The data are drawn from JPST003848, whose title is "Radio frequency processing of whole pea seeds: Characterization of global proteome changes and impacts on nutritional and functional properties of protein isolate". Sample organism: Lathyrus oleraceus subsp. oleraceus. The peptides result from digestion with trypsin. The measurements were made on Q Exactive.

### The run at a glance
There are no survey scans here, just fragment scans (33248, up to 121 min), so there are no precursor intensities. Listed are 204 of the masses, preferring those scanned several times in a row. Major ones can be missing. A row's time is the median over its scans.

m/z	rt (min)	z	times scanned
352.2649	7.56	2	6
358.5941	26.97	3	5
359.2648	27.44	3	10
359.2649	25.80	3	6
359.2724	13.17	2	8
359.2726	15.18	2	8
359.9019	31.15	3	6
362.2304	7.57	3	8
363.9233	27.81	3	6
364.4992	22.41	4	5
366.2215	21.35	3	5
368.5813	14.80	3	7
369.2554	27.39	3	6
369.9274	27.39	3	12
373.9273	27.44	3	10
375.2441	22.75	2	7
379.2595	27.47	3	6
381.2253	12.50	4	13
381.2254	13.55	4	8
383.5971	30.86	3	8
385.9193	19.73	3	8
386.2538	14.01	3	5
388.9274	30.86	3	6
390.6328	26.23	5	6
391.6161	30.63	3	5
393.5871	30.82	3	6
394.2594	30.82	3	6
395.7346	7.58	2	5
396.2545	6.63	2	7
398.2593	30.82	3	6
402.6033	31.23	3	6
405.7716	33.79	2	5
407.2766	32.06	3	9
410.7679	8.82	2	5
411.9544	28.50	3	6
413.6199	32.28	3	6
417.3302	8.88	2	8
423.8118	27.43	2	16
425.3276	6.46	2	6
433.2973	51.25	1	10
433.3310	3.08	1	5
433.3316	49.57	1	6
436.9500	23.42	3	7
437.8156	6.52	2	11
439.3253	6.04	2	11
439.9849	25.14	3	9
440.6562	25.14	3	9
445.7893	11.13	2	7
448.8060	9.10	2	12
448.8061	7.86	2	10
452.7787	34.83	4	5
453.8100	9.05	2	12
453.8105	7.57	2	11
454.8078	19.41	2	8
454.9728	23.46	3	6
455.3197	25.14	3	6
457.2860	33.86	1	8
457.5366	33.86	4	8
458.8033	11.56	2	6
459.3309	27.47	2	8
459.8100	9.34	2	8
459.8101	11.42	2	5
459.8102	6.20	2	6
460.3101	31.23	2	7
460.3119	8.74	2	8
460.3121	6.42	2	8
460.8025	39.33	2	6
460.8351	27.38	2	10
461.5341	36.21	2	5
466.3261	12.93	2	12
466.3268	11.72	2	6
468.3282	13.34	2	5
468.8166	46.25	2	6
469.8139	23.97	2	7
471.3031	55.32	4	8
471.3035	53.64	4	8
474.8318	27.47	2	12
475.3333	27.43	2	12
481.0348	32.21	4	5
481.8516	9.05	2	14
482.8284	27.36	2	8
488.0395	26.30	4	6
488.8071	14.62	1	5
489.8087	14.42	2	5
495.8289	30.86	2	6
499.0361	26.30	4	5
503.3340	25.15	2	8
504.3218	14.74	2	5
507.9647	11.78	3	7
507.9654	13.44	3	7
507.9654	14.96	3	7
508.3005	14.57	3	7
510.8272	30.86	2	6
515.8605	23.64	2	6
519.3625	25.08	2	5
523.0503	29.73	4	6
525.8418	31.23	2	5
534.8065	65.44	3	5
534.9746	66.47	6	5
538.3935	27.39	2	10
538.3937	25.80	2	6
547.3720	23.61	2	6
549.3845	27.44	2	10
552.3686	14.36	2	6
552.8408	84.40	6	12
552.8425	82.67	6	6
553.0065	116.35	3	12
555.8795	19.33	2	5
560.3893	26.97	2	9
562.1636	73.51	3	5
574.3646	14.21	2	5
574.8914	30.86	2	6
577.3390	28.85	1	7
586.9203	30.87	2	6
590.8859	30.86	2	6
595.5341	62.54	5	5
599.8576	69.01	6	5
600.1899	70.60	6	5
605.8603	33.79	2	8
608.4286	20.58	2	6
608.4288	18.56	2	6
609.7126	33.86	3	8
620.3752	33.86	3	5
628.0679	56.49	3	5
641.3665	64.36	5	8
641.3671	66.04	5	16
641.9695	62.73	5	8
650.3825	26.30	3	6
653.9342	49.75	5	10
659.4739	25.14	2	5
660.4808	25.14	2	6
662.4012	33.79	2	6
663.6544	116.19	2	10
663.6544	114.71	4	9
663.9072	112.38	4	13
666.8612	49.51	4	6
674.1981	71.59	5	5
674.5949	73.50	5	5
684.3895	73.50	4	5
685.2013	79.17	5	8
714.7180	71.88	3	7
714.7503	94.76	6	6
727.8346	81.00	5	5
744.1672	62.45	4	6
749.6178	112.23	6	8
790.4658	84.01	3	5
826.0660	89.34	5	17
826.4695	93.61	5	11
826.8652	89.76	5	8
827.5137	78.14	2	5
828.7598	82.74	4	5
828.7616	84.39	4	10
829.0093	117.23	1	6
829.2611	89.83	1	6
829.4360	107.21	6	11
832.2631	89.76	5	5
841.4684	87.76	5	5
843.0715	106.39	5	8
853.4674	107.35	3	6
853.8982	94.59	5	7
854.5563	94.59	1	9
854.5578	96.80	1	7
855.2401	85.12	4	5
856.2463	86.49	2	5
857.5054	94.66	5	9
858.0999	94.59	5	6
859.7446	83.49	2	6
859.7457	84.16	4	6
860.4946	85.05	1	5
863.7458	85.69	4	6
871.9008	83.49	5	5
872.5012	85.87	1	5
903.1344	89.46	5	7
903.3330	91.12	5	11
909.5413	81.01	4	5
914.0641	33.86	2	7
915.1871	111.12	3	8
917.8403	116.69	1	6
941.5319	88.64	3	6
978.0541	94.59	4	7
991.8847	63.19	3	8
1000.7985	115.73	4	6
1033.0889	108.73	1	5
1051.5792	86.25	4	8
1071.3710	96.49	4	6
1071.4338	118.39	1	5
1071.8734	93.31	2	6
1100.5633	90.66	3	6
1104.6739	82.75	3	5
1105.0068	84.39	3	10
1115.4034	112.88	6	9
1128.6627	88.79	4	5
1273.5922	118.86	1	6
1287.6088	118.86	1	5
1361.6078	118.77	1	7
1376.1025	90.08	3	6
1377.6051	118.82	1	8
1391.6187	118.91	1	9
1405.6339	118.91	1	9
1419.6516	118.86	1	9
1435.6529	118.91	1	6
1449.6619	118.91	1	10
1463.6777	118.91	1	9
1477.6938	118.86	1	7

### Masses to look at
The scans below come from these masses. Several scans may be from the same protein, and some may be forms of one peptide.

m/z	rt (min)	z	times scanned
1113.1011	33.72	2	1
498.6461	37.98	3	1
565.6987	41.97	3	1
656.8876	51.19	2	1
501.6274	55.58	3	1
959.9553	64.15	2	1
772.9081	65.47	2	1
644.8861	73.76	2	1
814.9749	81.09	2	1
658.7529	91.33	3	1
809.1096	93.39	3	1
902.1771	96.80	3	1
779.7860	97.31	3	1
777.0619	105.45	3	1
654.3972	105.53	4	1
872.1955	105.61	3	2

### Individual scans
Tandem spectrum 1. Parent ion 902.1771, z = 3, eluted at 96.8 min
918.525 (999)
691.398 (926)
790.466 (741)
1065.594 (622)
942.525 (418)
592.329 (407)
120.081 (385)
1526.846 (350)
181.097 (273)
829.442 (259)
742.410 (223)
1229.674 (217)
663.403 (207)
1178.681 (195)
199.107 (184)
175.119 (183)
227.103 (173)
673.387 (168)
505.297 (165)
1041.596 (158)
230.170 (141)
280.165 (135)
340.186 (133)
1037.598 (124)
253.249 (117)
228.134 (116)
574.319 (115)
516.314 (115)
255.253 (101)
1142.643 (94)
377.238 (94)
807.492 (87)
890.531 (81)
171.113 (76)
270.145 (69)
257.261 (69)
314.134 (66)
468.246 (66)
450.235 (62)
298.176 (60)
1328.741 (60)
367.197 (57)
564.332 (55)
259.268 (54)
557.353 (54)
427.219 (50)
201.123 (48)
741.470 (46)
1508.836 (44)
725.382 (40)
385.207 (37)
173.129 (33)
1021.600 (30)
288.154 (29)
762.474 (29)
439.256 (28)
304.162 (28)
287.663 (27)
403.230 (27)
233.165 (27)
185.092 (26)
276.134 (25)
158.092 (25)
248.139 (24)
Top hit: [TMT6plex]-FQSVVQFIPTVSTVLSPEIVER (99%)
Protein: ATP synthase subunit gamma, mitochondrial (KIW84_040333, A0A9D4X9X4)
Peak labels:
918.525 (999) b6
691.398 (926) b4
790.466 (741) b5
1065.594 (622) b7
942.525 (418) y8
592.329 (407) b3
120.081 (385) immonium F
1526.846 (350) y14
181.097 (273) internal-PT-H2O
829.442 (259) y7
742.410 (223) y6
1229.674 (217) y11
663.403 (207) a4
1178.681 (195) b8
199.107 (184) internal-PT
175.119 (183) y1
227.103 (173) internal-PE
673.387 (168) b4-H2O
505.297 (165) b2
1041.596 (158) y9
230.170 (141) intact tag
280.165 (135) internal-PTV-H2O
340.186 (133) internal-PEI
1037.598 (124) a7
253.249 (117) unknown
228.134 (116) internal-VQ
574.319 (115) b3-H2O
516.314 (115) y4
255.253 (101) unknown
1142.643 (94) y10
377.238 (94) b1
807.492 (87) unknown
890.531 (81) a6
171.113 (76) internal-PT-CO
270.145 (69) internal-TVS-H2O
257.261 (69) unknown
314.134 (66) internal-SPE
468.246 (66) unknown
450.235 (62) unknown
298.176 (60) internal-PTV
1328.741 (60) y12
367.197 (57) unknown
564.332 (55) a3
259.268 (54) unknown
557.353 (54) unknown
427.219 (50) internal-LSPE
201.123 (48) internal-TV
741.470 (46) unknown
1508.836 (44) y14-H2O
725.382 (40) y6-NH3
385.207 (37) internal-PTVS
173.129 (33) internal-TV-CO
1021.600 (30) unknown
288.154 (29) internal-TVS
762.474 (29) a5
439.256 (28) internal-PEIV
304.162 (28) y2
287.663 (27) unknown
403.230 (27) y3
233.165 (27) unknown
185.092 (26) internal-SP
276.134 (25) internal-QF
158.092 (25) y1-NH3
248.139 (24) internal-QF-CO

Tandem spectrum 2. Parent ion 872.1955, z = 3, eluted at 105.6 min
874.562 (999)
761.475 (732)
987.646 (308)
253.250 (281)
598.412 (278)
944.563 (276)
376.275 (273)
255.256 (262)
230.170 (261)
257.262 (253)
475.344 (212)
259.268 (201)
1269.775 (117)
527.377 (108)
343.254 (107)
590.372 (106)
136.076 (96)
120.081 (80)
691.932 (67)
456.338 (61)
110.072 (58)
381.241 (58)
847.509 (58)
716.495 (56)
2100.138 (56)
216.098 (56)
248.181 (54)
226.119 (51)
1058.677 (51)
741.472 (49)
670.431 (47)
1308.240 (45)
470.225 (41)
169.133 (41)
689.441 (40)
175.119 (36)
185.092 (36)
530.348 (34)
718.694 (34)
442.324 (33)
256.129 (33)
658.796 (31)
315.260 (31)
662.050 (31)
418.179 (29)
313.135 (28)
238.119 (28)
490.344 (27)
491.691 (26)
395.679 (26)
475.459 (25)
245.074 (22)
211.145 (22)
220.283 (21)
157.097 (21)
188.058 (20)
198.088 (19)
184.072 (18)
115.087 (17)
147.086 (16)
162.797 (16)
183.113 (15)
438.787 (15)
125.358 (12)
Top hit: [TMT6plex]-IIAAYLLAVLGGNTAPSAVDVK[TMT6plex] (99%)
Protein: 60S acidic ribosomal protein P2 (KIW84_045070, A0A9D4XJT2)
Peak labels:
874.562 (999) b6
761.475 (732) b5
987.646 (308) b7
253.250 (281) unknown
598.412 (278) b4
944.563 (276) y7
376.275 (273) y1
255.256 (262) unknown
230.170 (261) intact tag
257.262 (253) unknown
475.344 (212) y2
259.268 (201) unknown
1269.775 (117) unknown
527.377 (108) b3
343.254 (107) b1
590.372 (106) y3
136.076 (96) immonium Y
120.081 (80) unknown
691.932 (67) unknown
456.338 (61) b2
110.072 (58) unknown
381.241 (58) unknown
847.509 (58) y6
716.495 (56) unknown
2100.138 (56) unknown
216.098 (56) internal-NT
248.181 (54) unknown
226.119 (51) unknown
1058.677 (51) b8
741.472 (49) unknown
670.431 (47) unknown
1308.240 (45) unknown
470.225 (41) internal-PSAVD
169.133 (41) unknown
689.441 (40) y4
175.119 (36) unknown
185.092 (36) internal-PS
530.348 (34) unknown
718.694 (34) unknown
442.324 (33) unknown
256.129 (33) internal-APS
658.796 (31) unknown
315.260 (31) a1
662.050 (31) unknown
418.179 (29) unknown
313.135 (28) unknown
238.119 (28) internal-APS-H2O
490.344 (27) unknown
491.691 (26) unknown
395.679 (26) unknown
475.459 (25) unknown
245.074 (22) unknown
211.145 (22) unknown
220.283 (21) unknown
157.097 (21) internal-PS-CO
188.058 (20) unknown
198.088 (19) internal-NT-H2O
184.072 (18) unknown
115.087 (17) unknown
147.086 (16) unknown
162.797 (16) unknown
183.113 (15) unknown
438.787 (15) unknown
125.358 (12) unknown

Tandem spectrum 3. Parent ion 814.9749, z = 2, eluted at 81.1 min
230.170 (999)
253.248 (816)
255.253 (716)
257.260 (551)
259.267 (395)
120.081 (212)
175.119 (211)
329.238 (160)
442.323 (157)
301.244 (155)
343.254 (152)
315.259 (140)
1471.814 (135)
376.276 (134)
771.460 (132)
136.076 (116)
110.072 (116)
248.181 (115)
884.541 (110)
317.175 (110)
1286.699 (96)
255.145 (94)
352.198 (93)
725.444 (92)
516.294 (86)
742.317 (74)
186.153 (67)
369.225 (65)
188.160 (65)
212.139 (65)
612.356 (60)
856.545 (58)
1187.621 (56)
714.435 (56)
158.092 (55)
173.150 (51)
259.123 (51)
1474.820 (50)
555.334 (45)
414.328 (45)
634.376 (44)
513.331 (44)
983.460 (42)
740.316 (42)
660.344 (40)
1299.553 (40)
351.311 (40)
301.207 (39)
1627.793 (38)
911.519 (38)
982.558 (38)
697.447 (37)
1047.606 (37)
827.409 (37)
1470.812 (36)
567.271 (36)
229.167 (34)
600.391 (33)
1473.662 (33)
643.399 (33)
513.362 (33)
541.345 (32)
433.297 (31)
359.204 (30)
Top hit: [TMT6plex]-LVASNGLYFFLR (99%)
Protein: Beta-galactosidase (KIW84_071897, A0A9D4VLY0)
Peak labels:
230.170 (999) intact tag
253.248 (816) unknown
255.253 (716) unknown
257.260 (551) unknown
259.267 (395) unknown
120.081 (212) immonium F
175.119 (211) y1
329.238 (160) unknown
442.323 (157) b2
301.244 (155) unknown
343.254 (152) b1
315.259 (140) a1
1471.814 (135) unknown
376.276 (134) unknown
771.460 (132) b6
136.076 (116) immonium Y
110.072 (116) unknown
248.181 (115) unknown
884.541 (110) b7
317.175 (110) unknown
1286.699 (96) y11
255.145 (94) unknown
352.198 (93) unknown
725.444 (92) unknown
516.294 (86) unknown
742.317 (74) unknown
186.153 (67) unknown
369.225 (65) unknown
188.160 (65) unknown
212.139 (65) unknown
612.356 (60) unknown
856.545 (58) a7
1187.621 (56) y10
714.435 (56) b5
158.092 (55) y1-NH3
173.150 (51) unknown
259.123 (51) unknown
1474.820 (50) unknown
555.334 (45) unknown
414.328 (45) a2
634.376 (44) unknown
513.331 (44) unknown
983.460 (42) unknown
740.316 (42) unknown
660.344 (40) unknown
1299.553 (40) unknown
351.311 (40) unknown
301.207 (39) unknown
1627.793 (38) unknown
911.519 (38) unknown
982.558 (38) unknown
697.447 (37) unknown
1047.606 (37) b8
827.409 (37) unknown
1470.812 (36) unknown
567.271 (36) unknown
229.167 (34) unknown
600.391 (33) b4
1473.662 (33) unknown
643.399 (33) unknown
513.362 (33) b3
541.345 (32) unknown
433.297 (31) unknown
359.204 (30) unknown

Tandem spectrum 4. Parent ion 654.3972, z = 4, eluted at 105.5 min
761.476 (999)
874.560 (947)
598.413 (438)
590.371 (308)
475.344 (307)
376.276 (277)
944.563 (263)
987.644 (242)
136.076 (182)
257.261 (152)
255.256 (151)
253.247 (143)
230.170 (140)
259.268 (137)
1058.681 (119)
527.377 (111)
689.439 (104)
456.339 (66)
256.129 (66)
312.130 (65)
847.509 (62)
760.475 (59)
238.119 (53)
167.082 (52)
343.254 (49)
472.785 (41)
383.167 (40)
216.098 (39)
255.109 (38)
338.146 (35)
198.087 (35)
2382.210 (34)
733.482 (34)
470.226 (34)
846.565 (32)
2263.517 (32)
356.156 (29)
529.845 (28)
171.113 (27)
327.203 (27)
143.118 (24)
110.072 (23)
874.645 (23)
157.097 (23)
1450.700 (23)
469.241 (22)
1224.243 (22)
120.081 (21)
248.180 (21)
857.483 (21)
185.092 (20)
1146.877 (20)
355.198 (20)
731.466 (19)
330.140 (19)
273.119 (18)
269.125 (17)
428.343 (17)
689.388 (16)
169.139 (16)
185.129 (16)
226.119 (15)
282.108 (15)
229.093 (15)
The same neutral mass as scan 2, at another charge and at about the same time. Recurring here: scan 2's b7, b8, y1, y2, y3, y4, y6 and y7.
Top hit: [TMT6plex]-IIAAYLLAVLGGNTAPSAVDVK[TMT6plex] (99%)
Protein: 60S acidic ribosomal protein P2 (KIW84_045070, A0A9D4XJT2)
Peak labels:
761.476 (999) b5
874.560 (947) b6
598.413 (438) b4
590.371 (308) y3
475.344 (307) y2
376.276 (277) y1
944.563 (263) y7
987.644 (242) b7
136.076 (182) immonium Y
257.261 (152) unknown
255.256 (151) unknown
253.247 (143) unknown
230.170 (140) intact tag
259.268 (137) unknown
1058.681 (119) b8
527.377 (111) b3
689.439 (104) y4
456.339 (66) b2
256.129 (66) internal-APS
312.130 (65) unknown
847.509 (62) y6
760.475 (59) y5
238.119 (53) internal-APS-H2O
167.082 (52) internal-PS-H2O
343.254 (49) b1
472.785 (41) y7++
383.167 (40) unknown
216.098 (39) internal-NT
255.109 (38) internal-GNT-H2O
338.146 (35) unknown
198.087 (35) internal-NT-H2O
2382.210 (34) unknown
733.482 (34) a5
470.226 (34) internal-PSAVD
846.565 (32) a6
2263.517 (32) unknown
356.156 (29) unknown
529.845 (28) unknown
171.113 (27) internal-AV
327.203 (27) internal-VLGG
143.118 (24) internal-AV-CO
110.072 (23) unknown
874.645 (23) unknown
157.097 (23) internal-PS-CO
1450.700 (23) unknown
469.241 (22) unknown
1224.243 (22) unknown
120.081 (21) unknown
248.180 (21) unknown
857.483 (21) unknown
185.092 (20) internal-PS
1146.877 (20) unknown
355.198 (20) internal-PSAV
731.466 (19) unknown
330.140 (19) internal-GGNT
273.119 (18) internal-GNT
269.125 (17) unknown
428.343 (17) a2
689.388 (16) unknown
169.139 (16) unknown
185.129 (16) internal-IA
226.119 (15) unknown
282.108 (15) unknown
229.093 (15) internal-GGN

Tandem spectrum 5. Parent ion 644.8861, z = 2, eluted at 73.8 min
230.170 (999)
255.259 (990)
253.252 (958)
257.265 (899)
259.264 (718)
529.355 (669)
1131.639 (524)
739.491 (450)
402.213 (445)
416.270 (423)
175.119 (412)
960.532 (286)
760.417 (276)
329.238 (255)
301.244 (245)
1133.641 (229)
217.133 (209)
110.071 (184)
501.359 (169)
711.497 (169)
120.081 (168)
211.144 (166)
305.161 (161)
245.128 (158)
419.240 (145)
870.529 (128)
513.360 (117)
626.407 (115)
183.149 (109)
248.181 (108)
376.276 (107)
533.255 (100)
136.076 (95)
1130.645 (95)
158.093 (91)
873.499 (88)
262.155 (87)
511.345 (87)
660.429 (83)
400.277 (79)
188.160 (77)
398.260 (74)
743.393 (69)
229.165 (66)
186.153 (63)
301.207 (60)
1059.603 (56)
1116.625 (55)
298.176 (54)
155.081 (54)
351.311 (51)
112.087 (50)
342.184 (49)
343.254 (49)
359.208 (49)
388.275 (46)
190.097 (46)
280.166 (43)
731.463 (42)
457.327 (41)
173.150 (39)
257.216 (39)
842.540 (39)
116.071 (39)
Top hit: [TMT6plex]-VSLPLMPFR (99%)
Protein: RING-type E3 ubiquitin transferase (KIW84_013389, A0A9D5GY20)
Peak labels:
230.170 (999) intact tag
255.259 (990) unknown
253.252 (958) unknown
257.265 (899) unknown
259.264 (718) unknown
529.355 (669) b3
1131.639 (524) unknown
739.491 (450) b5
402.213 (445) y3-NH3
416.270 (423) b2
175.119 (412) y1
960.532 (286) y8
760.417 (276) y6
329.238 (255) b1
301.244 (245) a1
1133.641 (229) unknown
217.133 (209) unknown
110.071 (184) unknown
501.359 (169) a3
711.497 (169) a5
120.081 (168) immonium F
211.144 (166) unknown
305.161 (161) y2-NH3
245.128 (158) unknown
419.240 (145) y3
870.529 (128) b6
513.360 (117) unknown
626.407 (115) b4
183.149 (109) unknown
248.181 (108) unknown
376.276 (107) unknown
533.255 (100) y4-NH3
136.076 (95) unknown
1130.645 (95) unknown
158.093 (91) y1-NH3
873.499 (88) y7
262.155 (87) unknown
511.345 (87) b3-H2O
660.429 (83) unknown
400.277 (79) unknown
188.160 (77) unknown
398.260 (74) b2-H2O
743.393 (69) y6-NH3
229.165 (66) unknown
186.153 (63) unknown
301.207 (60) unknown
1059.603 (56) unknown
1116.625 (55) unknown
298.176 (54) internal-SLP
155.081 (54) unknown
351.311 (51) unknown
112.087 (50) immonium R-NH3
342.184 (49) internal-PLM
343.254 (49) unknown
359.208 (49) unknown
388.275 (46) a2
190.097 (46) unknown
280.166 (43) internal-SLP-H2O
731.463 (42) unknown
457.327 (41) unknown
173.150 (39) unknown
257.216 (39) unknown
842.540 (39) a6
116.071 (39) unknown

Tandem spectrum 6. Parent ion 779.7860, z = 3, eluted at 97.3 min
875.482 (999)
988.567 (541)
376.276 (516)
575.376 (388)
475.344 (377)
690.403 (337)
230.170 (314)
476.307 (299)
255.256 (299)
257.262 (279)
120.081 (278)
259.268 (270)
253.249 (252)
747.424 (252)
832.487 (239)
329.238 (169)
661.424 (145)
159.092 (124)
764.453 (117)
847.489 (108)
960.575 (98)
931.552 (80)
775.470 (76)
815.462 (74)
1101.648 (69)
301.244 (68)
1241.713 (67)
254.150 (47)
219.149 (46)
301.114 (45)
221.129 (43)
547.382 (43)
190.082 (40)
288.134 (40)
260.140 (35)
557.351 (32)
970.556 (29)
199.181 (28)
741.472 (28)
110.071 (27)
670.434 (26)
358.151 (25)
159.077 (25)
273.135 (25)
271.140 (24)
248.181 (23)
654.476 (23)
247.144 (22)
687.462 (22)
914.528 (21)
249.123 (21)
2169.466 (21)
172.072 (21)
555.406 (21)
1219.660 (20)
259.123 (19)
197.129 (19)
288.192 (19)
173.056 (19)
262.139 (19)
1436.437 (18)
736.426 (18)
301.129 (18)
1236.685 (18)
Top hit: [TMT6plex]-VFVN[Deamidated]GQLIGTFVGNWVK[TMT6plex] (99%)
Protein: Beta-galactosidase (KIW84_071897, A0A9D4VLY0)
Peak labels:
875.482 (999) b6
988.567 (541) b7
376.276 (516) y1
575.376 (388) b3
475.344 (377) y2
690.403 (337) b4
230.170 (314) intact tag
476.307 (299) b2
255.256 (299) unknown
257.262 (279) unknown
120.081 (278) immonium F
259.268 (270) unknown
253.249 (252) unknown
747.424 (252) b5
832.487 (239) y5
329.238 (169) b1
661.424 (145) y3
159.092 (124) immonium W
764.453 (117) unknown
847.489 (108) a6
960.575 (98) a7
931.552 (80) y6
775.470 (76) y4
815.462 (74) y5-NH3
1101.648 (69) b8
301.244 (68) a1
1241.713 (67) b10-H2O
254.150 (47) unknown
219.149 (46) internal-FV-CO
301.114 (45) internal-N[Deamidated]GQ
221.129 (43) internal-TF-CO
547.382 (43) a3
190.082 (40) unknown
288.134 (40) unknown
260.140 (35) unknown
557.351 (32) unknown
970.556 (29) b7-H2O
199.181 (28) unknown
741.472 (28) unknown
110.071 (27) unknown
670.434 (26) unknown
358.151 (25) internal-GNW
159.077 (25) internal-GT
273.135 (25) internal-NW-CO
271.140 (24) internal-VGN
248.181 (23) unknown
654.476 (23) unknown
247.144 (22) internal-FV
687.462 (22) unknown
914.528 (21) y6-NH3
249.123 (21) internal-TF
2169.466 (21) unknown
172.072 (21) internal-GN
555.406 (21) unknown
1219.660 (20) y9-NH3
259.123 (19) unknown
197.129 (19) unknown
288.192 (19) unknown
173.056 (19) internal-N[Deamidated]G
262.139 (19) unknown
1436.437 (18) unknown
736.426 (18) unknown
301.129 (18) internal-NW
1236.685 (18) y9

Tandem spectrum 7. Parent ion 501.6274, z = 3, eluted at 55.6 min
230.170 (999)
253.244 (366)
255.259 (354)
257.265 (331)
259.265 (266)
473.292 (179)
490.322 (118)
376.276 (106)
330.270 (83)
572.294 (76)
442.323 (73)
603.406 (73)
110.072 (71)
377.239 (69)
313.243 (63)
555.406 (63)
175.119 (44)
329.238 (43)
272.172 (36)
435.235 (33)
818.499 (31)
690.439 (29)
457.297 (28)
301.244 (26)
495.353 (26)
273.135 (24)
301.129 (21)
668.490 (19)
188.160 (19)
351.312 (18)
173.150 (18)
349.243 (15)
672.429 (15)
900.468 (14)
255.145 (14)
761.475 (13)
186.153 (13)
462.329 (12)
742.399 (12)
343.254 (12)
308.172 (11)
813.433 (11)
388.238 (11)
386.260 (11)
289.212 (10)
Top hit: [TMT6plex]-FLISAGIHYPR (99%)
Protein: Beta-galactosidase (KIW84_071897, A0A9D4VLY0)
Peak labels:
230.170 (999) intact tag
253.244 (366) unknown
255.259 (354) unknown
257.265 (331) unknown
259.265 (266) unknown
473.292 (179) unknown
490.322 (118) b2
376.276 (106) unknown
330.270 (83) unknown
572.294 (76) y4
442.323 (73) unknown
603.406 (73) b3
110.072 (71) immonium H
377.239 (69) b1
313.243 (63) unknown
555.406 (63) unknown
175.119 (44) y1
329.238 (43) unknown
272.172 (36) y2
435.235 (33) y3
818.499 (31) b6
690.439 (29) b4
457.297 (28) unknown
301.244 (26) unknown
495.353 (26) unknown
273.135 (24) unknown
301.129 (21) unknown
668.490 (19) unknown
188.160 (19) unknown
351.312 (18) unknown
173.150 (18) unknown
349.243 (15) a1
672.429 (15) b4-H2O
900.468 (14) y8
255.145 (14) y2-NH3
761.475 (13) b5
186.153 (13) unknown
462.329 (12) a2
742.399 (12) y6
343.254 (12) unknown
308.172 (11) unknown
813.433 (11) y7
388.238 (11) unknown
386.260 (11) unknown
289.212 (10) unknown

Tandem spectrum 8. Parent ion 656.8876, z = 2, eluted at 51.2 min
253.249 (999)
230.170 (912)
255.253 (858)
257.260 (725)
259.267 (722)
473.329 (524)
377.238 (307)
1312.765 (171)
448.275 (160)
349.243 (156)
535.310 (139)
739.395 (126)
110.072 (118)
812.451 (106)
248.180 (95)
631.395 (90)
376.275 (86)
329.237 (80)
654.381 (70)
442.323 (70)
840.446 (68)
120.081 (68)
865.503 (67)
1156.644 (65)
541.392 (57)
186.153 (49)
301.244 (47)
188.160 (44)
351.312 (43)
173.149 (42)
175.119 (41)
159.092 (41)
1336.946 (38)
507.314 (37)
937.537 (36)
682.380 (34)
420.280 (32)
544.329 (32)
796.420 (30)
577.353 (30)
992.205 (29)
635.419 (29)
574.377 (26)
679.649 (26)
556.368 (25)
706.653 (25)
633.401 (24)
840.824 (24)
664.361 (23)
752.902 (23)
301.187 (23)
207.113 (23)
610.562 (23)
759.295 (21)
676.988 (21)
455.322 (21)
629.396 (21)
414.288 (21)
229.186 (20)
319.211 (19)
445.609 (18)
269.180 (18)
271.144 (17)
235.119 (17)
Top hit: [TMT6plex]-FASFGTPK[TMT6plex] (99%)
Protein: Beta-galactosidase (KIW84_071897, A0A9D4VLY0)
Peak labels:
253.249 (999) unknown
230.170 (912) intact tag
255.253 (858) unknown
257.260 (725) unknown
259.267 (722) unknown
473.329 (524) y2
377.238 (307) b1
1312.765 (171) p
448.275 (160) b2
349.243 (156) a1
535.310 (139) b3
739.395 (126) b5
110.072 (118) unknown
812.451 (106) a6
248.180 (95) unknown
631.395 (90) y4
376.275 (86) y1
329.237 (80) unknown
654.381 (70) a4
442.323 (70) unknown
840.446 (68) b6
120.081 (68) immonium F
865.503 (67) y6
1156.644 (65) unknown
541.392 (57) unknown
186.153 (49) unknown
301.244 (47) unknown
188.160 (44) unknown
351.312 (43) unknown
173.149 (42) unknown
175.119 (41) unknown
159.092 (41) unknown
1336.946 (38) unknown
507.314 (37) a3
937.537 (36) unknown
682.380 (34) b4
420.280 (32) a2
544.329 (32) unknown
796.420 (30) unknown
577.353 (30) unknown
992.205 (29) unknown
635.419 (29) unknown
574.377 (26) y3
679.649 (26) unknown
556.368 (25) y3-H2O
706.653 (25) unknown
633.401 (24) unknown
840.824 (24) unknown
664.361 (23) b4-H2O
752.902 (23) unknown
301.187 (23) unknown
207.113 (23) unknown
610.562 (23) unknown
759.295 (21) unknown
676.988 (21) unknown
455.322 (21) y2-H2O
629.396 (21) unknown
414.288 (21) unknown
229.186 (20) unknown
319.211 (19) unknown
445.609 (18) unknown
269.180 (18) unknown
271.144 (17) unknown
235.119 (17) unknown

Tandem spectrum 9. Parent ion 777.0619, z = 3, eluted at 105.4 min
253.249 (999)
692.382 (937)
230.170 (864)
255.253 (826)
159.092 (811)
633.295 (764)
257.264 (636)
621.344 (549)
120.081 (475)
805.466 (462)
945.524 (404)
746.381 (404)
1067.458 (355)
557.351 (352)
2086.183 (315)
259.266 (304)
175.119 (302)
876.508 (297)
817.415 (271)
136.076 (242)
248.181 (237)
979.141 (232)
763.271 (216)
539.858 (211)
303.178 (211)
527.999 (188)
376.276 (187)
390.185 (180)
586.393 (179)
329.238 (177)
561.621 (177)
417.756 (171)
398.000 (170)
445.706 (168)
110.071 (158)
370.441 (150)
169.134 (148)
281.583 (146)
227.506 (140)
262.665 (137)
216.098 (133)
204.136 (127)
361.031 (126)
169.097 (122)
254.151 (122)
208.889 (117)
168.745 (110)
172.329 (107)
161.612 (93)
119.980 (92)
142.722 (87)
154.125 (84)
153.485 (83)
Top hit: [+229.1629]-YLDALASLWC[+45.9877]TALGGSEQR (90%)
Protein: Gamma aminobutyrate transaminase 1 (KIW84_074104, A0A9D4VT89)
Peak labels:
253.249 (999) unknown
692.382 (937) b4
230.170 (864) intact tag
255.253 (826) unknown
159.092 (811) immonium W
633.295 (764) y6
257.264 (636) unknown
621.344 (549) b3
120.081 (475) unknown
805.466 (462) b5
945.524 (404) b7-H2O
746.381 (404) y7
1067.458 (355) y10
557.351 (352) unknown
2086.183 (315) unknown
259.266 (304) unknown
175.119 (302) y1
876.508 (297) b6
817.415 (271) y8
136.076 (242) immonium Y
248.181 (237) unknown
979.141 (232) unknown
763.271 (216) unknown
539.858 (211) unknown
303.178 (211) y2
527.999 (188) unknown
376.276 (187) unknown
390.185 (180) unknown
586.393 (179) unknown
329.238 (177) unknown
561.621 (177) unknown
417.756 (171) unknown
398.000 (170) unknown
445.706 (168) unknown
110.071 (158) unknown
370.441 (150) unknown
169.134 (148) unknown
281.583 (146) unknown
227.506 (140) unknown
262.665 (137) unknown
216.098 (133) unknown
204.136 (127) unknown
361.031 (126) unknown
169.097 (122) unknown
254.151 (122) unknown
208.889 (117) unknown
168.745 (110) unknown
172.329 (107) unknown
161.612 (93) unknown
119.980 (92) unknown
142.722 (87) unknown
154.125 (84) unknown
153.485 (83) unknown

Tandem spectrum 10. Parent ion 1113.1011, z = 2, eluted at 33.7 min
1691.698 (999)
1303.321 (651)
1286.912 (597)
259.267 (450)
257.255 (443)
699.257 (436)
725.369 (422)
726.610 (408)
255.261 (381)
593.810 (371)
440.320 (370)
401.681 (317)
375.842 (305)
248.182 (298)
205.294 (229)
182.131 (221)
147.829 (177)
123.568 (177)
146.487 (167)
Top hit: none found

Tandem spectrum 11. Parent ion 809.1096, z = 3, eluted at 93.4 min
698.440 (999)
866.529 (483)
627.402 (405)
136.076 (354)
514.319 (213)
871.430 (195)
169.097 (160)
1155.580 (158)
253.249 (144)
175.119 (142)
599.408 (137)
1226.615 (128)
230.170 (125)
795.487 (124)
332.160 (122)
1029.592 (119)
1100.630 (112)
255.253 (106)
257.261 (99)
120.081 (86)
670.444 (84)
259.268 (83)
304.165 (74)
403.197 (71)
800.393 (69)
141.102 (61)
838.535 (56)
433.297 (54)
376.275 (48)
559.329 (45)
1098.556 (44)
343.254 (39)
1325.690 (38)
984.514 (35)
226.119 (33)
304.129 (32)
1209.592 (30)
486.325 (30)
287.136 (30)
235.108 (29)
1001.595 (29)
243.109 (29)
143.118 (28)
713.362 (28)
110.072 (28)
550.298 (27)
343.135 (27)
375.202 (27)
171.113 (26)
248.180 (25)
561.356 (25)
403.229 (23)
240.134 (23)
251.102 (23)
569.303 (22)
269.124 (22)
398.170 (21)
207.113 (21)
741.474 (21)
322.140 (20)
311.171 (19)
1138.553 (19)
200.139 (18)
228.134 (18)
Top hit: [TMT6plex]-LGNLAPAYAVAGNIASYFVER (99%)
Protein: Xylulose kinase (KIW84_050626, A0A9D5ACC0)
Peak labels:
698.440 (999) b5
866.529 (483) b7
627.402 (405) b4
136.076 (354) immonium Y
514.319 (213) b3
871.430 (195) y7
169.097 (160) internal-AP
1155.580 (158) y10
253.249 (144) unknown
175.119 (142) y1
599.408 (137) a4
1226.615 (128) y11
230.170 (125) intact tag
795.487 (124) b6
332.160 (122) internal-PAY
1029.592 (119) b8
1100.630 (112) b9
255.253 (106) unknown
257.261 (99) unknown
120.081 (86) immonium F
670.444 (84) a5
259.268 (83) unknown
304.165 (74) y2
403.197 (71) internal-APAY
800.393 (69) y6
141.102 (61) internal-AP-CO
838.535 (56) a7
433.297 (54) unknown
376.275 (48) unknown
559.329 (45) unknown
1098.556 (44) y9
343.254 (39) b1
1325.690 (38) y12
984.514 (35) y8
226.119 (33) unknown
304.129 (32) internal-ASY-H2O
1209.592 (30) y11-NH3
486.325 (30) a3
287.136 (30) y2-NH3
235.108 (29) internal-AY
1001.595 (29) a8
243.109 (29) internal-AGN
143.118 (28) internal-AV-CO
713.362 (28) y5
110.072 (28) unknown
550.298 (27) y4
343.135 (27) unknown
375.202 (27) unknown
171.113 (26) internal-AV
248.180 (25) unknown
561.356 (25) unknown
403.229 (23) y3
240.134 (23) internal-APA
251.102 (23) internal-SY
569.303 (22) unknown
269.124 (22) unknown
398.170 (21) internal-SYF
207.113 (21) internal-AY-CO
741.474 (21) unknown
322.140 (20) internal-ASY
311.171 (19) unknown
1138.553 (19) y10-NH3
200.139 (18) internal-NL-CO
228.134 (18) internal-NL

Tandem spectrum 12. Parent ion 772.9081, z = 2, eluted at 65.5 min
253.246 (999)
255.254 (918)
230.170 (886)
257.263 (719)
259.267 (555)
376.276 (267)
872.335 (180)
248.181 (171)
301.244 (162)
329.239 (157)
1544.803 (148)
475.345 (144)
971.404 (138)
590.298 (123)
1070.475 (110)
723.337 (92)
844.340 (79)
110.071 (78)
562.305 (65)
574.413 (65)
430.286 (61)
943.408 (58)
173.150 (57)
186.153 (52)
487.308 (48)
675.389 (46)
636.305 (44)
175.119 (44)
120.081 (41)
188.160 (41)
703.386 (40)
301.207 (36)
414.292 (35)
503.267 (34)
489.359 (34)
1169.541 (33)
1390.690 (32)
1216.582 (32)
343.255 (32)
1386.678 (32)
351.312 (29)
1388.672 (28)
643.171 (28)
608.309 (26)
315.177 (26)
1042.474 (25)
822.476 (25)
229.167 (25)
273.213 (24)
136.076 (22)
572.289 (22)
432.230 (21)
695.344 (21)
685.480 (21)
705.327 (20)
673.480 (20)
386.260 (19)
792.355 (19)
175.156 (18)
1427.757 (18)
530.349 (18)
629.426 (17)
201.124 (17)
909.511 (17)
Top hit: [+229.1629]-VTGC[+45.9877]SC[+45.9877]VVVK[+229.1629] (90%)
Protein: 40S ribosomal protein S12 (KIW84_076957, A0A9D4VXW5)
Peak labels:
253.246 (999) unknown
255.254 (918) unknown
230.170 (886) intact tag
257.263 (719) unknown
259.267 (555) unknown
376.276 (267) y1
872.335 (180) b6
248.181 (171) unknown
301.244 (162) a1
329.239 (157) b1
1544.803 (148) p
475.345 (144) y2
971.404 (138) b7
590.298 (123) unknown
1070.475 (110) b8
723.337 (92) b5
844.340 (79) a6
110.071 (78) unknown
562.305 (65) unknown
574.413 (65) y3
430.286 (61) b2
943.408 (58) a7
173.150 (57) unknown
186.153 (52) unknown
487.308 (48) b3
675.389 (46) unknown
636.305 (44) b4
175.119 (44) unknown
120.081 (41) unknown
188.160 (41) unknown
703.386 (40) unknown
301.207 (36) unknown
414.292 (35) unknown
503.267 (34) unknown
489.359 (34) unknown
1169.541 (33) b9
1390.690 (32) unknown
1216.582 (32) y9
343.255 (32) unknown
1386.678 (32) unknown
351.312 (29) unknown
1388.672 (28) unknown
643.171 (28) unknown
608.309 (26) a4
315.177 (26) unknown
1042.474 (25) a8
822.476 (25) y5
229.167 (25) unknown
273.213 (24) unknown
136.076 (22) unknown
572.289 (22) unknown
432.230 (21) unknown
695.344 (21) a5
685.480 (21) unknown
705.327 (20) b5-H2O
673.480 (20) y4
386.260 (19) unknown
792.355 (19) unknown
175.156 (18) unknown
1427.757 (18) unknown
530.349 (18) unknown
629.426 (17) unknown
201.124 (17) unknown
909.511 (17) y6

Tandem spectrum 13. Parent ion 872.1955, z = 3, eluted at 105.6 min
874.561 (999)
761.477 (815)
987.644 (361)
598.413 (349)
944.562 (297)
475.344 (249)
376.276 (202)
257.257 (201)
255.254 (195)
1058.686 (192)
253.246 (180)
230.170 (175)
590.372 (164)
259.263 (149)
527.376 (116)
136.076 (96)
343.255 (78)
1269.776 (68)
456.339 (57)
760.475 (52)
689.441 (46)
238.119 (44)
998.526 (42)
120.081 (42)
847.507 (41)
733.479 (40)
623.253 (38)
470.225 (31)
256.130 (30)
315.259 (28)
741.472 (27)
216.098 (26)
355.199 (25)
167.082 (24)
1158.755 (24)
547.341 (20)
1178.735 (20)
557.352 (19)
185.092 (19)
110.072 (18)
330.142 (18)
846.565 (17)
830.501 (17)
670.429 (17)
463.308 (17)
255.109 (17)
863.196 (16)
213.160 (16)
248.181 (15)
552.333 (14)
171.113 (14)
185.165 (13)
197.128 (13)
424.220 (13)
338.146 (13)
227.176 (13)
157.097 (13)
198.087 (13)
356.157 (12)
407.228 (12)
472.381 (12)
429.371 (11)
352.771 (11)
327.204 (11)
The same precursor as scan 2 and at about the same time. The peaks in common include scan 2's b7, b8, y1, y2, y3, y4, y6 and y7.
Top hit: [TMT6plex]-IIAAYLLAVLGGNTAPSAVDVK[TMT6plex] (99%)
Protein: 60S acidic ribosomal protein P2 (KIW84_045070, A0A9D4XJT2)
Peak labels:
874.561 (999) b6
761.477 (815) b5
987.644 (361) b7
598.413 (349) b4
944.562 (297) y7
475.344 (249) y2
376.276 (202) y1
257.257 (201) unknown
255.254 (195) unknown
1058.686 (192) b8
253.246 (180) unknown
230.170 (175) intact tag
590.372 (164) y3
259.263 (149) unknown
527.376 (116) b3
136.076 (96) immonium Y
343.255 (78) b1
1269.776 (68) unknown
456.339 (57) b2
760.475 (52) y5
689.441 (46) y4
238.119 (44) internal-APS-H2O
998.526 (42) unknown
120.081 (42) unknown
847.507 (41) y6
733.479 (40) a5
623.253 (38) unknown
470.225 (31) internal-PSAVD
256.130 (30) internal-APS
315.259 (28) a1
741.472 (27) unknown
216.098 (26) internal-NT
355.199 (25) internal-PSAV
167.082 (24) internal-PS-H2O
1158.755 (24) unknown
547.341 (20) unknown
1178.735 (20) unknown
557.352 (19) unknown
185.092 (19) internal-PS
110.072 (18) unknown
330.142 (18) internal-GGNT
846.565 (17) a6
830.501 (17) unknown
670.429 (17) unknown
463.308 (17) unknown
255.109 (17) unknown
863.196 (16) unknown
213.160 (16) internal-VL
248.181 (15) unknown
552.333 (14) unknown
171.113 (14) internal-AV
185.165 (13) internal-VL-CO
197.128 (13) unknown
424.220 (13) unknown
338.146 (13) unknown
227.176 (13) internal-LL
157.097 (13) internal-PS-CO
198.087 (13) internal-NT-H2O
356.157 (12) unknown
407.228 (12) unknown
472.381 (12) unknown
429.371 (11) unknown
352.771 (11) unknown
327.204 (11) internal-VLGG

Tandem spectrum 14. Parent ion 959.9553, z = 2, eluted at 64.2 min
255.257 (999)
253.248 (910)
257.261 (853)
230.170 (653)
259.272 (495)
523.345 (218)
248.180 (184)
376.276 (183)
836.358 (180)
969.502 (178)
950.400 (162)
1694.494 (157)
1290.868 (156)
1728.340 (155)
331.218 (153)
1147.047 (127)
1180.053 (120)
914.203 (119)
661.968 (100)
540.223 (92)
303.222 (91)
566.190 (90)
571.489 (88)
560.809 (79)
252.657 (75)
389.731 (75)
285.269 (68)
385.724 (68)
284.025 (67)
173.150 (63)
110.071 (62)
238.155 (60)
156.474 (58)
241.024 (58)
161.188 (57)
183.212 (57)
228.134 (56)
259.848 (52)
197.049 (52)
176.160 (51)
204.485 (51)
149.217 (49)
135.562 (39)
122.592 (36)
Top hit: [+229.1629]-TQGGC[+45.9877]NNPC[+45.9877]TVFK[+229.1629] (90%)
Protein: Thaumatin-like protein (KIW84_070949, A0A9D4ZU92)
Peak labels:
255.257 (999) unknown
253.248 (910) unknown
257.261 (853) unknown
230.170 (653) intact tag
259.272 (495) unknown
523.345 (218) y2
248.180 (184) unknown
376.276 (183) y1
836.358 (180) b6
969.502 (178) y6
950.400 (162) b7
1694.494 (157) unknown
1290.868 (156) unknown
1728.340 (155) unknown
331.218 (153) b1
1147.047 (127) unknown
1180.053 (120) unknown
914.203 (119) unknown
661.968 (100) unknown
540.223 (92) unknown
303.222 (91) a1
566.190 (90) unknown
571.489 (88) unknown
560.809 (79) unknown
252.657 (75) unknown
389.731 (75) unknown
285.269 (68) unknown
385.724 (68) unknown
284.025 (67) unknown
173.150 (63) unknown
110.071 (62) unknown
238.155 (60) unknown
156.474 (58) unknown
241.024 (58) unknown
161.188 (57) unknown
183.212 (57) unknown
228.134 (56) unknown
259.848 (52) unknown
197.049 (52) unknown
176.160 (51) unknown
204.485 (51) unknown
149.217 (49) unknown
135.562 (39) unknown
122.592 (36) unknown

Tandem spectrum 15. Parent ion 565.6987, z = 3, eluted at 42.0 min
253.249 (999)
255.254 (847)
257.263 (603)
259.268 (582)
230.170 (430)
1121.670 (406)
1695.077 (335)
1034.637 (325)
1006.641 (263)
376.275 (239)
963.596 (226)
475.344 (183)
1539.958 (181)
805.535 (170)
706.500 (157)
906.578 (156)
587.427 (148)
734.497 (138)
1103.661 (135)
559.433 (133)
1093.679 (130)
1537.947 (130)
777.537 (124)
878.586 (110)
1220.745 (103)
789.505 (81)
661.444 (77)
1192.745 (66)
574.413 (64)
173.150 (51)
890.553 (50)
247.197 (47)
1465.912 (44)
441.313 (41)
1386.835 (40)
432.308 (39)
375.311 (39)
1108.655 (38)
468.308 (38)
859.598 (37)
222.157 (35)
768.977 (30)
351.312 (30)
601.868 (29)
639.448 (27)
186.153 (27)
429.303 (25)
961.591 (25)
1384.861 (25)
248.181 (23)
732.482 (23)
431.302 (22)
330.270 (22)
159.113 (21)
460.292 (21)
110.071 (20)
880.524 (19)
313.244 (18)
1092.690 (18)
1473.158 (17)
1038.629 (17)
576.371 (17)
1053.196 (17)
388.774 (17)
Top hit: [TMT6plex]-K[TMT6plex]FATGASVVK[TMT6plex] (99%)
Protein: Translation machinery-associated protein 22 (KIW84_013891, A0A9D5BLD0)
Peak labels:
253.249 (999) unknown
255.254 (847) unknown
257.263 (603) unknown
259.268 (582) unknown
230.170 (430) intact tag
1121.670 (406) b7
1695.077 (335) p
1034.637 (325) b6
1006.641 (263) a6
376.275 (239) y1
963.596 (226) b5
475.344 (183) y2
1539.958 (181) unknown
805.535 (170) b3
706.500 (157) a2
906.578 (156) b4
587.427 (148) b1
734.497 (138) b2
1103.661 (135) b7-H2O
559.433 (133) a1
1093.679 (130) a7
1537.947 (130) unknown
777.537 (124) a3
878.586 (110) a4
1220.745 (103) b8
789.505 (81) y6
661.444 (77) y4
1192.745 (66) a8
574.413 (64) y3
173.150 (51) unknown
890.553 (50) y7
247.197 (47) unknown
1465.912 (44) unknown
441.313 (41) unknown
1386.835 (40) unknown
432.308 (39) unknown
375.311 (39) unknown
1108.655 (38) y9
468.308 (38) unknown
859.598 (37) unknown
222.157 (35) unknown
768.977 (30) unknown
351.312 (30) unknown
601.868 (29) b8-H2O++
639.448 (27) unknown
186.153 (27) unknown
429.303 (25) unknown
961.591 (25) y8
1384.861 (25) unknown
248.181 (23) unknown
732.482 (23) y5
431.302 (22) unknown
330.270 (22) unknown
159.113 (21) unknown
460.292 (21) unknown
110.071 (20) unknown
880.524 (19) unknown
313.244 (18) unknown
1092.690 (18) unknown
1473.158 (17) unknown
1038.629 (17) unknown
576.371 (17) unknown
1053.196 (17) unknown
388.774 (17) unknown

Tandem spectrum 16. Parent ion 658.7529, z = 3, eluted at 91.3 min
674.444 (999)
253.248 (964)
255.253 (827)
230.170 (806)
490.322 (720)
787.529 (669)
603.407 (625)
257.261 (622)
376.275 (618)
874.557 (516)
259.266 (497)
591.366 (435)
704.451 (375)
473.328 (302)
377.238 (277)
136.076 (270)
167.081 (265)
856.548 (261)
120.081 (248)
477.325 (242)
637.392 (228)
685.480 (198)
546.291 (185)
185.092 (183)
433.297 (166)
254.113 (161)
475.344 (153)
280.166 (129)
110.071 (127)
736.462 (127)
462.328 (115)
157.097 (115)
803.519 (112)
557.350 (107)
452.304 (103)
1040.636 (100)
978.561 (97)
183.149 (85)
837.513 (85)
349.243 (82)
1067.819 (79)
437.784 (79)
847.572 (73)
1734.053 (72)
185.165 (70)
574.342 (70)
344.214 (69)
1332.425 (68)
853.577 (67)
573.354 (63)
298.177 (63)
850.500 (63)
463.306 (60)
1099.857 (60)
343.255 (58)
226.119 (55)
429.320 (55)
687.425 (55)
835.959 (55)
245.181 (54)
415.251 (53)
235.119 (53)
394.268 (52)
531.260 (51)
Top hit: [TMT6plex]-FLLALSPSLVLNTK[TMT6plex] (99%)
Protein: Uncharacterized protein (KIW84_013556, A0A9D5GXZ9)
Peak labels:
674.444 (999) b4
253.248 (964) unknown
255.253 (827) unknown
230.170 (806) intact tag
490.322 (720) b2
787.529 (669) b5
603.407 (625) b3
257.261 (622) unknown
376.275 (618) y1
874.557 (516) b6
259.266 (497) unknown
591.366 (435) y3
704.451 (375) y4
473.328 (302) unknown
377.238 (277) b1
136.076 (270) unknown
167.081 (265) internal-SP-H2O
856.548 (261) b6-H2O
120.081 (248) immonium F
477.325 (242) y2
637.392 (228) unknown
685.480 (198) unknown
546.291 (185) unknown
185.092 (183) internal-SP
433.297 (166) unknown
254.113 (161) unknown
475.344 (153) unknown
280.166 (129) internal-LSP-H2O
110.071 (127) unknown
736.462 (127) unknown
462.328 (115) a2
157.097 (115) internal-SP-CO
803.519 (112) y5
557.350 (107) unknown
452.304 (103) unknown
1040.636 (100) b8-H2O
978.561 (97) unknown
183.149 (85) unknown
837.513 (85) unknown
349.243 (82) a1
1067.819 (79) unknown
437.784 (79) unknown
847.572 (73) unknown
1734.053 (72) unknown
185.165 (70) unknown
574.342 (70) y3-NH3
344.214 (69) y4-NH3++
1332.425 (68) unknown
853.577 (67) unknown
573.354 (63) y3-H2O
298.177 (63) internal-LSP
850.500 (63) unknown
463.306 (60) unknown
1099.857 (60) unknown
343.255 (58) unknown
226.119 (55) unknown
429.320 (55) unknown
687.425 (55) y4-NH3
835.959 (55) unknown
245.181 (54) unknown
415.251 (53) unknown
235.119 (53) unknown
394.268 (52) unknown
531.260 (51) unknown

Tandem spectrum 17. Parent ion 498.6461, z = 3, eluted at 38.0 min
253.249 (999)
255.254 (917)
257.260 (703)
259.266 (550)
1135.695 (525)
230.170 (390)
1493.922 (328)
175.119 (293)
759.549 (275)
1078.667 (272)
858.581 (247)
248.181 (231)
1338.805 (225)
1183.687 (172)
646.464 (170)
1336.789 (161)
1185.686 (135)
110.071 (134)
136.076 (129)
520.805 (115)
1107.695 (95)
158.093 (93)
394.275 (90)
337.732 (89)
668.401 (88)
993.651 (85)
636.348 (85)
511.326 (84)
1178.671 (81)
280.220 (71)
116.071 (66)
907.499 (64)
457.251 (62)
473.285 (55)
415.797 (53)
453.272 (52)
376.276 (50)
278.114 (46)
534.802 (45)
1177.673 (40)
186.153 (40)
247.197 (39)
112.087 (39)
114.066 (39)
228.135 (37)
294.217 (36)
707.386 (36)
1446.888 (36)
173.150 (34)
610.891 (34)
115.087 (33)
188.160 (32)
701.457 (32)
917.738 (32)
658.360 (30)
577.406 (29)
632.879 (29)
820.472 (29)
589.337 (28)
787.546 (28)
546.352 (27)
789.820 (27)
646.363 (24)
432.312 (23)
Top hit: [TMT6plex]-K[TMT6plex]SLAYGGLAR (99%)
Protein: 40S ribosomal protein S12 (KIW84_076957, A0A9D4VXW5)
Peak labels:
253.249 (999) unknown
255.254 (917) unknown
257.260 (703) unknown
259.266 (550) unknown
1135.695 (525) b7
230.170 (390) intact tag
1493.922 (328) p
175.119 (293) y1
759.549 (275) a3
1078.667 (272) b6
858.581 (247) b4
248.181 (231) unknown
1338.805 (225) unknown
1183.687 (172) unknown
646.464 (170) a2
1336.789 (161) unknown
1185.686 (135) unknown
110.071 (134) unknown
136.076 (129) immonium Y
520.805 (115) unknown
1107.695 (95) a7
158.093 (93) y1-NH3
394.275 (90) b3++
337.732 (89) b2++
668.401 (88) unknown
993.651 (85) unknown
636.348 (85) y6
511.326 (84) b5++
1178.671 (81) unknown
280.220 (71) unknown
116.071 (66) unknown
907.499 (64) y9
457.251 (62) unknown
473.285 (55) y5
415.797 (53) unknown
453.272 (52) unknown
376.276 (50) unknown
278.114 (46) internal-YGG
534.802 (45) unknown
1177.673 (40) unknown
186.153 (40) unknown
247.197 (39) unknown
112.087 (39) immonium R-NH3
114.066 (39) unknown
228.135 (37) internal-GGL
294.217 (36) b1++
707.386 (36) y7
1446.888 (36) unknown
173.150 (34) unknown
610.891 (34) unknown
115.087 (33) unknown
188.160 (32) unknown
701.457 (32) unknown
917.738 (32) unknown
658.360 (30) unknown
577.406 (29) unknown
632.879 (29) unknown
820.472 (29) y8
589.337 (28) unknown
787.546 (28) b3
546.352 (27) unknown
789.820 (27) unknown
646.363 (24) unknown
432.312 (23) unknown

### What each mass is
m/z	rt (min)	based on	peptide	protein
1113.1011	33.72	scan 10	unassigned	-
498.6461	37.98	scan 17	[TMT6plex]-K[TMT6plex]SLAYGGLAR	40S ribosomal protein S12 (A0A9D4VXW5)
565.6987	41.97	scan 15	[TMT6plex]-K[TMT6plex]FATGASVVK[TMT6plex]	Translation machinery-associated protein 22 (A0A9D5BLD0)
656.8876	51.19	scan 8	[TMT6plex]-FASFGTPK[TMT6plex]	Beta-galactosidase (A0A9D4VLY0)
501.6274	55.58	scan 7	[TMT6plex]-FLISAGIHYPR	Beta-galactosidase (A0A9D4VLY0)
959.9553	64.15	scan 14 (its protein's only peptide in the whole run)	[+229.1629]-TQGGC[+45.9877]NNPC[+45.9877]TVFK[+229.1629]	Thaumatin-like protein (A0A9D4ZU92) (rests on one peptide)
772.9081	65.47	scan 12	[+229.1629]-VTGC[+45.9877]SC[+45.9877]VVVK[+229.1629]	40S ribosomal protein S12 (A0A9D4VXW5)
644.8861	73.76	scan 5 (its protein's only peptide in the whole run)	[TMT6plex]-VSLPLMPFR	RING-type E3 ubiquitin transferase (A0A9D5GY20) (rests on one peptide)
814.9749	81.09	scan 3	[TMT6plex]-LVASNGLYFFLR	Beta-galactosidase (A0A9D4VLY0)
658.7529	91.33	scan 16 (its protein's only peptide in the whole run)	[TMT6plex]-FLLALSPSLVLNTK[TMT6plex]	Uncharacterized protein (A0A9D5GXZ9) (rests on one peptide)
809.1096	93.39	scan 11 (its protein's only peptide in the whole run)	[TMT6plex]-LGNLAPAYAVAGNIASYFVER	Xylulose kinase (A0A9D5ACC0) (rests on one peptide)
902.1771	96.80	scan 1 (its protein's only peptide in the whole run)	[TMT6plex]-FQSVVQFIPTVSTVLSPEIVER	ATP synthase subunit gamma, mitochondrial (A0A9D4X9X4) (rests on one peptide)
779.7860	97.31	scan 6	[TMT6plex]-VFVN[Deamidated]GQLIGTFVGNWVK[TMT6plex]	Beta-galactosidase (A0A9D4VLY0)
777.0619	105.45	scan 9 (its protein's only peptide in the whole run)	[+229.1629]-YLDALASLWC[+45.9877]TALGGSEQR	Gamma aminobutyrate transaminase 1 (A0A9D4VT89) (rests on one peptide)
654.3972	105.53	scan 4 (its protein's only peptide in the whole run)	[TMT6plex]-IIAAYLLAVLGGNTAPSAVDVK[TMT6plex]	60S acidic ribosomal protein P2 (A0A9D4XJT2) (rests on one peptide)
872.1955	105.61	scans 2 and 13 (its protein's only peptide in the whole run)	[TMT6plex]-IIAAYLLAVLGGNTAPSAVDVK[TMT6plex]	60S acidic ribosomal protein P2 (A0A9D4XJT2) (rests on one peptide)

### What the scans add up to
- Scans 3, 6, 7 and 8: 4 peptides of Beta-galactosidase (KIW84_071897, A0A9D4VLY0). These scans cover residues 50-60, 111-122, 548-564 and 818-825 of its 893 residues.
- Scans 12 and 17: 2 peptides of 40S ribosomal protein S12 (KIW84_076957, A0A9D4VXW5). These scans cover residues 37-46 and 116-125 of its 144 residues.